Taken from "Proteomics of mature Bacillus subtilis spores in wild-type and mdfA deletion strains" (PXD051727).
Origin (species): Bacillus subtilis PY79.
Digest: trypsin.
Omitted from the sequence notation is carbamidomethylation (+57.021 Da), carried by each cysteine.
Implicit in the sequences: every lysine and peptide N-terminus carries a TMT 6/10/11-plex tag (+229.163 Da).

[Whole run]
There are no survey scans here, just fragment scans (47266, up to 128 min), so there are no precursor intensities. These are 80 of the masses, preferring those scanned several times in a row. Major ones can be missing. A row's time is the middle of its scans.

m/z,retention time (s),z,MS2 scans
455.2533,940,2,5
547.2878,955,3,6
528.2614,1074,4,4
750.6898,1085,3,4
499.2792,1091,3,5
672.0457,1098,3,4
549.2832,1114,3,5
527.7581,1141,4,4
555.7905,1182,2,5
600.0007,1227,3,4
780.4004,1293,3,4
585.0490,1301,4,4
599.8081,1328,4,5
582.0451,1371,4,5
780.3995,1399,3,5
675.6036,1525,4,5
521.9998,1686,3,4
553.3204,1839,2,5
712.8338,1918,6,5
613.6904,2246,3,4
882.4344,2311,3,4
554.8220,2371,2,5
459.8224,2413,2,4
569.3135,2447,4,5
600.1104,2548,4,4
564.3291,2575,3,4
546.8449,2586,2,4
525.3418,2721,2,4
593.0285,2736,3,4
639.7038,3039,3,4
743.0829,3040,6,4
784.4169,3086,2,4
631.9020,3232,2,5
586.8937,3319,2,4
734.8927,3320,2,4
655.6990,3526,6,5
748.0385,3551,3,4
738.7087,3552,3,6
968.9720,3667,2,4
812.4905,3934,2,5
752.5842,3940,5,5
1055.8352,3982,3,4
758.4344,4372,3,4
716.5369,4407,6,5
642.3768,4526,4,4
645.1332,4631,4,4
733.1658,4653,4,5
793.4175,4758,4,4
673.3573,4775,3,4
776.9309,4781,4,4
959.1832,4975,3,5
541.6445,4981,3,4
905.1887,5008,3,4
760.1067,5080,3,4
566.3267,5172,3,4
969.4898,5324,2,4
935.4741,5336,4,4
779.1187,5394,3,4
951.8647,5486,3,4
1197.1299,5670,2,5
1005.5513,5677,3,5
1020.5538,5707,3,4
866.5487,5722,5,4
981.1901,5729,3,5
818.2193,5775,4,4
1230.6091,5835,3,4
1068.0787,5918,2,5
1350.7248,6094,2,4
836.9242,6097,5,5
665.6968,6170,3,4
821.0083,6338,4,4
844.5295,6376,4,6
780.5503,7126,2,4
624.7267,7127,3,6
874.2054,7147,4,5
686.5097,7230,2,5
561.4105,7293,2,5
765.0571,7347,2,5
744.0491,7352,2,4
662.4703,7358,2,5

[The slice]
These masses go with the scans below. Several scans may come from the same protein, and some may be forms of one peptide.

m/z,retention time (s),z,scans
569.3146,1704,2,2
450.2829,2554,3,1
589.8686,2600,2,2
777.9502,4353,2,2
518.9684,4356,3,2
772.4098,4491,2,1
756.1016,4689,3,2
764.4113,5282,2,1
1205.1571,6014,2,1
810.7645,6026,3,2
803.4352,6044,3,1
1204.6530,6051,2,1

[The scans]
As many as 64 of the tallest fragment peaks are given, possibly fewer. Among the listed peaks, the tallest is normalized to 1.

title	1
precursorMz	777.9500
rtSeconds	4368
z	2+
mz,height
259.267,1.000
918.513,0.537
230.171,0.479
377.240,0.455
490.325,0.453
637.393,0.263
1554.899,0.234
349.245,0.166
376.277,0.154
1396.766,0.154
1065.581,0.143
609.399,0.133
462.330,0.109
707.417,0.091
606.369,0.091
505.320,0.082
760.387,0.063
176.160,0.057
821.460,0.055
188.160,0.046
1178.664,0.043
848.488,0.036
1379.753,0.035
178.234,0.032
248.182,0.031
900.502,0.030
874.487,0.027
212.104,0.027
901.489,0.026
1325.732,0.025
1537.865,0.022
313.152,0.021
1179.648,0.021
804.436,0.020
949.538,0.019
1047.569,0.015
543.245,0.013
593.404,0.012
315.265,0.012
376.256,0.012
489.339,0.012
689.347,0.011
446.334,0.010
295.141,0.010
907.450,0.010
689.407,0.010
Shortlist:
* FLFPNTTEK (99%)
Labelled peaks:
  918.513 y6
  230.171 intact tag
  377.240 b1
  490.325 b2
  637.393 b3
  1554.899 precursor
  349.245 a1
  376.277 y1
  1065.581 y7
  609.399 a3
  462.330 a2
  707.417 y4
  606.369 y3
  505.320 y2
  821.460 y5
  1178.664 y8
  848.488 b5
  900.502 y6-H2O
  212.104 PN internal
  901.489 y6-NH3
  313.152 PNT internal
  804.436 y5-NH3
  949.538 b6
  1047.569 y7-H2O
  543.245 PNTTE internal
  295.141 PNT-H2O internal
  689.407 y4-H2O

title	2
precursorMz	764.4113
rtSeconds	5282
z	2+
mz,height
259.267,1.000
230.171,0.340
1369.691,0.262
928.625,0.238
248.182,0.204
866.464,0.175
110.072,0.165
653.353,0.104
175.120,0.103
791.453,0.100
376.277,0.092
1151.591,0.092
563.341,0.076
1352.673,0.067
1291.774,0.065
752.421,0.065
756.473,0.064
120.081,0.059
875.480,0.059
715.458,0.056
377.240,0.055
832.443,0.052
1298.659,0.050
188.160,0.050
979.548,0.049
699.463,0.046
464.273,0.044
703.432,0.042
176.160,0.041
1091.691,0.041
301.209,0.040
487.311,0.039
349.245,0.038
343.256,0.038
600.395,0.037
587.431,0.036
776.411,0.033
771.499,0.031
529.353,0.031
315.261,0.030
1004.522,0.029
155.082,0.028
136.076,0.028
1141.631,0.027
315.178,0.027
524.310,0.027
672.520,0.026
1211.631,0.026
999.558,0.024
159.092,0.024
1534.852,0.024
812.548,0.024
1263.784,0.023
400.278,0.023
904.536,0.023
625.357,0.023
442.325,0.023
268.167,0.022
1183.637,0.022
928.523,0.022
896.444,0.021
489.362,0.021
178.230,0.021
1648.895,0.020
Shortlist:
* FFEVNIMSGVR (99%)
Labelled peaks:
  230.171 intact tag
  866.464 b5
  653.353 b3
  175.120 y1
  1151.591 y10
  752.421 b4
  120.081 imm F
  875.480 y8
  377.240 b1
  979.548 b6
  349.245 a1
  776.411 y7
  1004.522 y9
  524.310 b2
  625.357 a3

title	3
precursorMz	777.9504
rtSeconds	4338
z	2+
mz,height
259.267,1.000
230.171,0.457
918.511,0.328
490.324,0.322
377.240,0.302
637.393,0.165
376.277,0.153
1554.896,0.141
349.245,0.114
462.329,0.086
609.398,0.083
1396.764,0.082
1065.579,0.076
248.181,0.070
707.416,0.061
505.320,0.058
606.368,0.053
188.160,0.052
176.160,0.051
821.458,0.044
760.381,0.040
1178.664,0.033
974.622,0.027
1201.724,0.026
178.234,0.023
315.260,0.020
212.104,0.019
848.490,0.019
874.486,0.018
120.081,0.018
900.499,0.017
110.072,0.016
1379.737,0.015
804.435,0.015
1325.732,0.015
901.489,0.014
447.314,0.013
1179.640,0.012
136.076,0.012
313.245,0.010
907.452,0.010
Same precursor as scan 1. Shared peaks include that scan's y1, y2, y3, y4, y5, y6, y7 and y8.
Shortlist:
* FLFPNTTEK (99%)
Labelled peaks:
  230.171 intact tag
  918.511 y6
  490.324 b2
  377.240 b1
  637.393 b3
  376.277 y1
  1554.896 precursor
  349.245 a1
  462.329 a2
  609.398 a3
  1065.579 y7
  707.416 y4
  505.320 y2
  606.368 y3
  821.458 y5
  1178.664 y8
  212.104 PN internal
  848.490 b5
  120.081 imm F
  900.499 y6-H2O
  804.435 y5-NH3
  901.489 y6-NH3

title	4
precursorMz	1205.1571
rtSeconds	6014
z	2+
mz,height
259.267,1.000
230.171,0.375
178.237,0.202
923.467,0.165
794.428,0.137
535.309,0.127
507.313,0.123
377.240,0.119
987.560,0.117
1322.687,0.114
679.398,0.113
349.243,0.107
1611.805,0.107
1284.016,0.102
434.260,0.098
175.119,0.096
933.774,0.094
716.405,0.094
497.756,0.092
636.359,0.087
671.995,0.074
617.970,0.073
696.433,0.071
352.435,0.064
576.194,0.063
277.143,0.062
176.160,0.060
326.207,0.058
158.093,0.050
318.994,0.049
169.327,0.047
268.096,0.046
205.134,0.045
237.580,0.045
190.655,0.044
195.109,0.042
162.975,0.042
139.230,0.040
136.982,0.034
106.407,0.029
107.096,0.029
Shortlist:
* FGTTASEASQLVGTLGNISGIR with an M+1 precursor (90%)
Labelled peaks:
  230.171 intact tag
  923.467 b7
  794.428 b6
  535.309 b3
  507.313 a3
  377.240 b1
  987.560 y10
  1322.687 b11
  349.243 a1
  434.260 b2
  175.119 y1
  716.405 y7
  636.359 b4
  158.093 y1-NH3

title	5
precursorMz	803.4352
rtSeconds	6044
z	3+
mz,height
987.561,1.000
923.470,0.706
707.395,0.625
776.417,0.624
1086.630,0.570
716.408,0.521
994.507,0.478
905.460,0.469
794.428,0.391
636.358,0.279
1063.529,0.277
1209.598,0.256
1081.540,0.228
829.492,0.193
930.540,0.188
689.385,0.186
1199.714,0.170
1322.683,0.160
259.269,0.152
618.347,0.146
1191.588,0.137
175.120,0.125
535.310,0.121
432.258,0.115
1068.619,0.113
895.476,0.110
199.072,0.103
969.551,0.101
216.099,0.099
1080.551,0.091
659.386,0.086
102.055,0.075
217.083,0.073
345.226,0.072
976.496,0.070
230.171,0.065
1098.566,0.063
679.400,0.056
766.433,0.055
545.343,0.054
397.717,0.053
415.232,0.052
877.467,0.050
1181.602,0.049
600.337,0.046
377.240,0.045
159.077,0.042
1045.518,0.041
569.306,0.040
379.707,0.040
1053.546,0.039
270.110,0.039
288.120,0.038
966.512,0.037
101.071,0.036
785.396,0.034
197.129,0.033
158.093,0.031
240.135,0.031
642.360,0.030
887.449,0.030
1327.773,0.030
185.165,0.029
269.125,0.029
Shortlist:
* FGTTASEASQLVGTLGNISGIR (99%)
Labelled peaks:
  987.561 y10
  923.470 b7
  707.395 b5
  776.417 b6-H2O
  1086.630 y11
  716.408 y7
  994.507 b8
  905.460 b7-H2O
  794.428 b6
  636.358 b4
  1063.529 b9-H2O
  1209.598 b10
  1081.540 b9
  829.492 y8
  930.540 y9
  689.385 b5-H2O
  1199.714 y12
  1322.683 b11
  618.347 b4-H2O
  1191.588 b10-H2O
  175.120 y1
  535.310 b3
  432.258 y4
  1068.619 y11-H2O
  895.476 a7
  199.072 SE-H2O internal
  969.551 y10-H2O
  216.099 SQ internal
  659.386 y6
  102.055 imm E
  217.083 SE internal
  345.226 y3
  976.496 b8-H2O
  230.171 intact tag
  679.400 a5
  766.433 a6
  545.343 y5
  415.232 y4-NH3
  1181.602 a10
  377.240 b1
  159.077 GT internal
  1053.546 a9
  270.110 ASE-H2O internal
  288.120 ASE internal
  966.512 a8
  101.071 imm Q
  158.093 y1-NH3
  642.360 y6-NH3
  1327.773 y13

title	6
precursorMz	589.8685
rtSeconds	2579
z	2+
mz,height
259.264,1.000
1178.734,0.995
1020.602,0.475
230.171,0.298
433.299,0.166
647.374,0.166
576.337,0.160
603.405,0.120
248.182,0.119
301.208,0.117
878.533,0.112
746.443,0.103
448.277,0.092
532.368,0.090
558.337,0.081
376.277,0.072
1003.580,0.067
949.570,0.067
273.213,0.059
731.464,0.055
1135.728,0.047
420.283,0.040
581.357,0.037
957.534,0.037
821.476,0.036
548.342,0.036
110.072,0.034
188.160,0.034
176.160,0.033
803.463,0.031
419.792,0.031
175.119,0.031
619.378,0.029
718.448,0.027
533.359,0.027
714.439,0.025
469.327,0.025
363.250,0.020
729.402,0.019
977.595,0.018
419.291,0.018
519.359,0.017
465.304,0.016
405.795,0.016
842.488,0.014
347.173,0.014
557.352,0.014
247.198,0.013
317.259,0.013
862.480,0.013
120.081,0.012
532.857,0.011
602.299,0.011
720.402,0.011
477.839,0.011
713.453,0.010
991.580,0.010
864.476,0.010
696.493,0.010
Shortlist:
* AFQAVGK (99%)
Labelled peaks:
  1178.734 precursor
  230.171 intact tag
  433.299 y2
  647.374 b4
  576.337 b3
  603.405 y4
  301.208 b1
  878.533 y6
  746.443 b5
  448.277 b2
  532.368 y3
  376.277 y1
  273.213 a1
  731.464 y5
  420.283 a2
  581.357 precursor-NH3²⁺
  548.342 a3
  803.463 b6
  619.378 a4
  718.448 a5
  714.439 y5-NH3
  347.173 FQA internal
  120.081 imm F

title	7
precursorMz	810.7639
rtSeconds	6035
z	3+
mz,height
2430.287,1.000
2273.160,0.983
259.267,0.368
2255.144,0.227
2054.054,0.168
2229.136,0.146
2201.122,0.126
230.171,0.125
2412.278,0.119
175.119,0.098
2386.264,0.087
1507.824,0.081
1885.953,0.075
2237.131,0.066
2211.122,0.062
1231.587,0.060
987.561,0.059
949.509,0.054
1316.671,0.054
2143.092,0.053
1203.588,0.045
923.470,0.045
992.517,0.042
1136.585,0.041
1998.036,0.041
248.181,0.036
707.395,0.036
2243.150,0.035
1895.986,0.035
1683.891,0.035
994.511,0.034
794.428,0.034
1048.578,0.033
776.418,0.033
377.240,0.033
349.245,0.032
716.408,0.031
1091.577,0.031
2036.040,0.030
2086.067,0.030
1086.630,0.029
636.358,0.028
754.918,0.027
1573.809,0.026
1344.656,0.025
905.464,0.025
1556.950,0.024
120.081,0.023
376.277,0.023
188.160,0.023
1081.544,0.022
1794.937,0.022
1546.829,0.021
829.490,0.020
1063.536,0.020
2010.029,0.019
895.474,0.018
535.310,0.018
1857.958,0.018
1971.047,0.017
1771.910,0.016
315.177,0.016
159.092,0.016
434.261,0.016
Shortlist: unassigned

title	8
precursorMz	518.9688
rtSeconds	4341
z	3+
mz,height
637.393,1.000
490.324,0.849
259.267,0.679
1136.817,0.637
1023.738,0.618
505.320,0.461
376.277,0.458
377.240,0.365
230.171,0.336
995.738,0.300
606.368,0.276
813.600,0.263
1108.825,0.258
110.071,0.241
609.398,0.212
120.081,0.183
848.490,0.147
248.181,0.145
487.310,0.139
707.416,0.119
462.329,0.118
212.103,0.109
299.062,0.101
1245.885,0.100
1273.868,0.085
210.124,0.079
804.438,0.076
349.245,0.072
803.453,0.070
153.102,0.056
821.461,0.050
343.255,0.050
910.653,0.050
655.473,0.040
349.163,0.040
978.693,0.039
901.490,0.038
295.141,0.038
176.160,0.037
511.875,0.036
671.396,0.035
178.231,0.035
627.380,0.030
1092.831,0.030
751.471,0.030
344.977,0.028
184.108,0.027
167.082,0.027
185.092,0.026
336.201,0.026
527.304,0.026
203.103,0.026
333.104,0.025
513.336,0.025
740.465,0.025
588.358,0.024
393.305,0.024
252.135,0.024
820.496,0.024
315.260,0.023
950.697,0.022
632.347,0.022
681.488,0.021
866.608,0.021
The same neutral mass as scan 1, in a different charge state and at about the same time. Recurring here: scan 1's b2, b3, b5, y1, y2, y3, y4 and y5.
Shortlist:
* FLFPNTTEK (99%)
Labelled peaks:
  637.393 b3
  490.324 b2
  505.320 y2
  376.277 y1
  377.240 b1
  230.171 intact tag
  606.368 y3
  609.398 a3
  120.081 imm F
  848.490 b5
  487.310 y2-H2O
  707.416 y4
  462.329 a2
  212.103 PN internal
  804.438 y5-NH3
  349.245 a1
  803.453 y5-H2O
  821.461 y5
  901.490 y6-NH3
  184.108 PN-CO internal
  185.092 TT-H2O internal
  203.103 TT internal
  588.358 y3-H2O
  820.496 a5

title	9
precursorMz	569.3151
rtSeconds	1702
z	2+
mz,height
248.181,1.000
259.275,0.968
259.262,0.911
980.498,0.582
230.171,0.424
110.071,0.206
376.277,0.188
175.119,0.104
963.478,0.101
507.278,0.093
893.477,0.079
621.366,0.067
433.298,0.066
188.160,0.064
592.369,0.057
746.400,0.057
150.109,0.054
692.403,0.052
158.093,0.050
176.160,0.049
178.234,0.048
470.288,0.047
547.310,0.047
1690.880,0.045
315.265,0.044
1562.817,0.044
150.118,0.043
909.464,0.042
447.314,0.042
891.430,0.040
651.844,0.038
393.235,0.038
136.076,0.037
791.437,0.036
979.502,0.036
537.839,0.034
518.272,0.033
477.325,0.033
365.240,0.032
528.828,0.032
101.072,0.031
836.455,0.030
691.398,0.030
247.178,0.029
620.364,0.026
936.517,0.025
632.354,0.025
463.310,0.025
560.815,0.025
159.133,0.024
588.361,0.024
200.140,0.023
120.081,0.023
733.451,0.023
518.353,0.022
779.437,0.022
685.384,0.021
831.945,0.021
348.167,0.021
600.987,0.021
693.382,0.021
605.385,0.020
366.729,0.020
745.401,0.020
Shortlist:
* YNIASGGAR (90%)
Labelled peaks:
  230.171 intact tag
  175.119 y1
  507.278 b2
  592.369 a3
  158.093 y1-NH3
  393.235 b1
  136.076 imm Y
  518.272 y6
  365.240 a1
  691.398 b4
  620.364 b3
  745.401 y8

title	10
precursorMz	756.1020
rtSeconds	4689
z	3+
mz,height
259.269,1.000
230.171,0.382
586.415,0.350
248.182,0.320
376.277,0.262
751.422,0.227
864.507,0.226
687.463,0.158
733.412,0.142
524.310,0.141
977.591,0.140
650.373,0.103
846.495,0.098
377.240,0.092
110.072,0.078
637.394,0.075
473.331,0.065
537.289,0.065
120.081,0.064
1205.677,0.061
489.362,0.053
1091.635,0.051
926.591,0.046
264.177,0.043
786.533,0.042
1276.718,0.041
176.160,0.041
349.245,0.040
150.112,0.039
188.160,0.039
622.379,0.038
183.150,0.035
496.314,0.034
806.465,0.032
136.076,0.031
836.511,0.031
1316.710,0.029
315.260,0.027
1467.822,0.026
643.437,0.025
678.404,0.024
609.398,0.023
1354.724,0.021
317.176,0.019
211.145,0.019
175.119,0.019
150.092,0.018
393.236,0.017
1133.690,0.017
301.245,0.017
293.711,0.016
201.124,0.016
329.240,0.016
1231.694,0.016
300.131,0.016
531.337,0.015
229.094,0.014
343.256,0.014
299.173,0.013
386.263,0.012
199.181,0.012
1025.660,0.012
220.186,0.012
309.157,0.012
Shortlist:
* YSGITLINNAGM[+15.9949]VTPIK (99%)
Labelled peaks:
  230.171 intact tag
  586.415 y3
  376.277 y1
  751.422 b5
  864.507 b6
  687.463 y4
  733.412 b5-H2O
  977.591 b7
  650.373 b4
  846.495 b6-H2O
  537.289 b3
  1205.677 b9
  489.362 y2
  1091.635 b8
  926.591 y7-CH4SO
  786.533 y5
  1276.718 b10
  622.379 a4
  183.150 PI-CO internal
  136.076 imm Y
  836.511 a6
  1316.710 b11-NH3
  211.145 PI internal
  393.236 b1
  293.711 y3²⁺
  201.124 VT internal
  300.131 NNA internal
  229.094 NN internal

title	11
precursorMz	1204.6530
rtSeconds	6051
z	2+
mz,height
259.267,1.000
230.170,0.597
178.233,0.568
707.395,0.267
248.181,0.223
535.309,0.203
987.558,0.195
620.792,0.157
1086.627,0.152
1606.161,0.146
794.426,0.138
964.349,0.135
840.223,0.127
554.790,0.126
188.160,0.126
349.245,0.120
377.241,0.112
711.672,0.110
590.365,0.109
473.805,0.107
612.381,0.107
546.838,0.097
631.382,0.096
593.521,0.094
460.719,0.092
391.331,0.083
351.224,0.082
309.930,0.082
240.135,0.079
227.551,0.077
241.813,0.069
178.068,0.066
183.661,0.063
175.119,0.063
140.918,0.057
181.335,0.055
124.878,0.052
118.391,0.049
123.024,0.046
The same neutral mass as scan 5, at another charge and at about the same time. Recurring here: that scan's b1, b3, b5, b6, y1, y10 and y11.
Shortlist:
* FGTTASEASQLVGTLGNISGIR (90%)
Labelled peaks:
  230.170 intact tag
  707.395 b5
  535.309 b3
  987.558 y10
  1086.627 y11
  794.426 b6
  349.245 a1
  377.241 b1
  175.119 y1

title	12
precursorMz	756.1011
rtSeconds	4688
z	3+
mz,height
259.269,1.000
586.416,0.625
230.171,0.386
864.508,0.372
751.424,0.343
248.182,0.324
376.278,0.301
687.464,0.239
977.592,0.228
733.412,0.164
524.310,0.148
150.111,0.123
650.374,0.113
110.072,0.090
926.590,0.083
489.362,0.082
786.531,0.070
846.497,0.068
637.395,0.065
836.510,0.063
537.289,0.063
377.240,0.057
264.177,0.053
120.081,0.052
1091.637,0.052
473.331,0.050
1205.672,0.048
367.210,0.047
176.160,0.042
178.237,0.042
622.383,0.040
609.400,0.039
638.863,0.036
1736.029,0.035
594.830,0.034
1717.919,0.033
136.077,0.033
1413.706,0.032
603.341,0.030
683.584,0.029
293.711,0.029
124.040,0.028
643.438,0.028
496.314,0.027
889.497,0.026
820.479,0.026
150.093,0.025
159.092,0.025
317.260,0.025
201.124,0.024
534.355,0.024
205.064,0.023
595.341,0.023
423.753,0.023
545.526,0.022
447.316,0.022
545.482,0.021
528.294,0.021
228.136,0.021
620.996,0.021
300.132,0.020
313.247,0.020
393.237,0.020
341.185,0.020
The same precursor as scan 10 and at about the same time. The peaks in common include scan 10's b8, b9, y1, y2, y3, y3²⁺, y4 and y5.
Shortlist:
* YSGITLINNAGM[+15.9949]VTPIK (99%)
Labelled peaks:
  586.416 y3
  230.171 intact tag
  864.508 b6
  751.424 b5
  376.278 y1
  687.464 y4
  977.592 b7
  733.412 b5-H2O
  650.374 b4
  926.590 y7-CH4SO
  489.362 y2
  786.531 y5
  846.497 b6-H2O
  836.510 a6
  537.289 b3
  1091.637 b8
  1205.672 b9
  622.383 a4
  136.077 imm Y
  293.711 y3²⁺
  201.124 VT internal
  205.064 GM[+15.9949] internal
  228.136 IN internal
  300.132 NNA internal
  393.237 b1

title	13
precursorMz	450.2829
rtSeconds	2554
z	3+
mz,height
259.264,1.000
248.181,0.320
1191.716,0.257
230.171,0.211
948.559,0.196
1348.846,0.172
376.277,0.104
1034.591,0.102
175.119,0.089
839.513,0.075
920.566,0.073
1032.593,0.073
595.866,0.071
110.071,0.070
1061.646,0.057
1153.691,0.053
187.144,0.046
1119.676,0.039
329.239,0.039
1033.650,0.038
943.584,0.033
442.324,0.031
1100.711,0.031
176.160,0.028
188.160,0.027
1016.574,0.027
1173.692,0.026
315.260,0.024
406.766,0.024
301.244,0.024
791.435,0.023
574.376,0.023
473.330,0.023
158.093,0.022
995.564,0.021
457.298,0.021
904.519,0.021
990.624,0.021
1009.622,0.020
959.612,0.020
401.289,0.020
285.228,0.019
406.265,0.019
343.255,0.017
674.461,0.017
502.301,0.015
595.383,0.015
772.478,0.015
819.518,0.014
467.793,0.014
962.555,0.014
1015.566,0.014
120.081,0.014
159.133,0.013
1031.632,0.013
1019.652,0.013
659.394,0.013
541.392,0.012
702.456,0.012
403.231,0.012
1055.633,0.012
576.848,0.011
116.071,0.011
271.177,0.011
Shortlist:
* MKTELIR (90%)
Labelled peaks:
  230.171 intact tag
  948.559 b4
  1348.846 precursor
  175.119 y1
  920.566 a4
  1061.646 b5
  1033.650 a5
  158.093 y1-NH3
  401.289 y3
  819.518 b3
  271.177 y2-NH3

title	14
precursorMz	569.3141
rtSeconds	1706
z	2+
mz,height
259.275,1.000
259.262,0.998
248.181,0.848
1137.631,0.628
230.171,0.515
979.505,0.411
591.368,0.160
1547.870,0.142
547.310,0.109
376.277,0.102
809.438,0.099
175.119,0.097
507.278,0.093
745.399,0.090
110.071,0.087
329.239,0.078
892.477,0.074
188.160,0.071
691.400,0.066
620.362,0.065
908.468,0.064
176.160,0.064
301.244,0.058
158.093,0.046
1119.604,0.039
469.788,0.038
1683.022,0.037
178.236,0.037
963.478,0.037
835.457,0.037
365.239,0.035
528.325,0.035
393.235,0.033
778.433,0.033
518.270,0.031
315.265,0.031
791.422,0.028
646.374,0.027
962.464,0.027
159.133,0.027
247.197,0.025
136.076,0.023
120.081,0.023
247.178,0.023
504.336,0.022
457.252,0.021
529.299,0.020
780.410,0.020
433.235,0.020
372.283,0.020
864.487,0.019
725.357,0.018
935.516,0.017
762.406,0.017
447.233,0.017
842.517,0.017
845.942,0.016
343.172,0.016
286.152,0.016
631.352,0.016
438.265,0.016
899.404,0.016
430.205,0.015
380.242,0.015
The same precursor as scan 9 and at about the same time. Shared peaks include that scan's b1, b2, b3, b4, y1, y6 and y8.
Shortlist:
* YNIASGGAR (90%)
Labelled peaks:
  1137.631 precursor
  230.171 intact tag
  175.119 y1
  507.278 b2
  745.399 y8
  892.477 b7
  691.400 b4
  620.362 b3
  158.093 y1-NH3
  835.457 b6
  365.239 a1
  393.235 b1
  778.433 b5
  518.270 y6
  136.076 imm Y
  447.233 y5
  343.172 y4-NH3
  286.152 y3-NH3
  631.352 y7
  430.205 y5-NH3

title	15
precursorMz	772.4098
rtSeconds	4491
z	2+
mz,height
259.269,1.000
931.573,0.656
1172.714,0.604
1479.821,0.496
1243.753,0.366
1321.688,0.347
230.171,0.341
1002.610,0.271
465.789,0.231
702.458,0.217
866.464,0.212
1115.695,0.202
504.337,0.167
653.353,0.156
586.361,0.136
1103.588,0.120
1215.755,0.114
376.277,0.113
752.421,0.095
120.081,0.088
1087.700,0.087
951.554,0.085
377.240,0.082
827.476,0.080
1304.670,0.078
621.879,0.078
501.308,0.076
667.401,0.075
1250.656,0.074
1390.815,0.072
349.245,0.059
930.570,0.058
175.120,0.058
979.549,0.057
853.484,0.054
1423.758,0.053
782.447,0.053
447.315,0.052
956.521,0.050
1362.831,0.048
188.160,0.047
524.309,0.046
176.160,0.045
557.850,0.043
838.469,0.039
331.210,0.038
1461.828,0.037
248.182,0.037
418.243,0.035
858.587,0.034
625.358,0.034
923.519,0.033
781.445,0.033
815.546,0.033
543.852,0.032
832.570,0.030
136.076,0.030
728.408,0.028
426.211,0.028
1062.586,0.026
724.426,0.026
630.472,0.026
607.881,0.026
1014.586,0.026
Compared with scan 2, the neutral mass is about 16.00 Da heavier. Recurring here: that scan's b1, b2, b3, b4, b5, b6 and y1.
Shortlist:
* FFEVNIM[+15.9949]SGVR (90%)
Labelled peaks:
  230.171 intact tag
  866.464 b5
  653.353 b3
  1103.588 y10-CH4SO
  752.421 b4
  120.081 imm F
  951.554 a6
  377.240 b1
  827.476 y8-CH4SO
  349.245 a1
  175.120 y1
  979.549 b6
  956.521 y9-CH4SO
  524.309 b2
  838.469 a5
  331.210 y3
  418.243 y4
  625.358 a3
  728.408 y7-CH4SO
  1062.586 b7-CH4SO
  724.426 a4
Likely interfering peptide: KDIDALGAFAANYGAK (3+), giving y1 376.277, y2 447.315, y3 504.337, y4 667.401, b2 702.458, y5 781.445, b3 815.546, y7 923.519, b4 930.570

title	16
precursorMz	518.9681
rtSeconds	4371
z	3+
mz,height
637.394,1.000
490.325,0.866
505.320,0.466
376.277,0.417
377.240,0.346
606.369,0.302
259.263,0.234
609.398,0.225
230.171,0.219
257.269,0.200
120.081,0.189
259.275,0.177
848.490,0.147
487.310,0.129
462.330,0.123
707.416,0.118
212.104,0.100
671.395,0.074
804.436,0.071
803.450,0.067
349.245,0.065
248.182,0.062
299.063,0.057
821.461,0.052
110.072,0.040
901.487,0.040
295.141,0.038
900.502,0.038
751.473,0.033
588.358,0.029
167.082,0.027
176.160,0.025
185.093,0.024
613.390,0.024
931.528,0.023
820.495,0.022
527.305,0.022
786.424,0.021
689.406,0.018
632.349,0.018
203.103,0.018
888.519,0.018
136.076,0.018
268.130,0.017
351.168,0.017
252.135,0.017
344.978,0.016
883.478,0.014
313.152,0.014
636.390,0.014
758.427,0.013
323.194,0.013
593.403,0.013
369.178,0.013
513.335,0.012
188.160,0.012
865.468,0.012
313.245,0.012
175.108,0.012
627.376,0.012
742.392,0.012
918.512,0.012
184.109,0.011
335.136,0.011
The same precursor as scan 8. The peaks in common include scan 8's b2, b3, b5, y1, y2, y3, y4 and y5.
Shortlist:
* FLFPNTTEK (99%)
Labelled peaks:
  637.394 b3
  490.325 b2
  505.320 y2
  376.277 y1
  377.240 b1
  606.369 y3
  609.398 a3
  230.171 intact tag
  120.081 imm F
  848.490 b5
  487.310 y2-H2O
  462.330 a2
  707.416 y4
  212.104 PN internal
  804.436 y5-NH3
  803.450 y5-H2O
  349.245 a1
  821.461 y5
  901.487 y6-NH3
  295.141 PNT-H2O internal
  900.502 y6-H2O
  588.358 y3-H2O
  185.093 TT-H2O internal
  931.528 b6-H2O
  820.495 a5
  689.406 y4-H2O
  203.103 TT internal
  313.152 PNT internal
  175.108 TT-CO internal
  918.512 y6
  184.109 PN-CO internal

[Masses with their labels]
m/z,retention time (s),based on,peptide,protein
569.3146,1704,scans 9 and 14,YNIASGGAR,ponA
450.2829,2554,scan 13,MKTELIR,nrnA
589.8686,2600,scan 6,AFQAVGK,ponA
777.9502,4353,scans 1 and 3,FLFPNTTEK,nrnA
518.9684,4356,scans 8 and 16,FLFPNTTEK,nrnA
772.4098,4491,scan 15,FFEVNIM[+15.9949]SGVR,yvaG
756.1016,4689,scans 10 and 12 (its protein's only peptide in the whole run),YSGITLINNAGM[+15.9949]VTPIK,yueD (rests on one peptide)
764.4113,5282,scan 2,FFEVNIMSGVR,yvaG
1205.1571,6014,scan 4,FGTTASEASQLVGTLGNISGIR with an M+1 precursor,nrnA
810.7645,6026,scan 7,unknown,-
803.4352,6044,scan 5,FGTTASEASQLVGTLGNISGIR,nrnA
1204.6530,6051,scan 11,FGTTASEASQLVGTLGNISGIR,nrnA

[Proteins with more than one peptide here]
- Scans 1, 3, 4, 5, 8, 11, 13 and 16: 3 peptides of Bifunctional oligoribonuclease and PAP phosphatase NrnA (nrnA, O34600). These scans cover residues 1-7, 160-168 and 228-249 of its 313 residues.
- Scans 6, 9 and 14: 2 peptides of Penicillin-binding protein 1A/1B (ponA, P39793). These scans cover residues 454-460 and 587-595 of its 914 residues.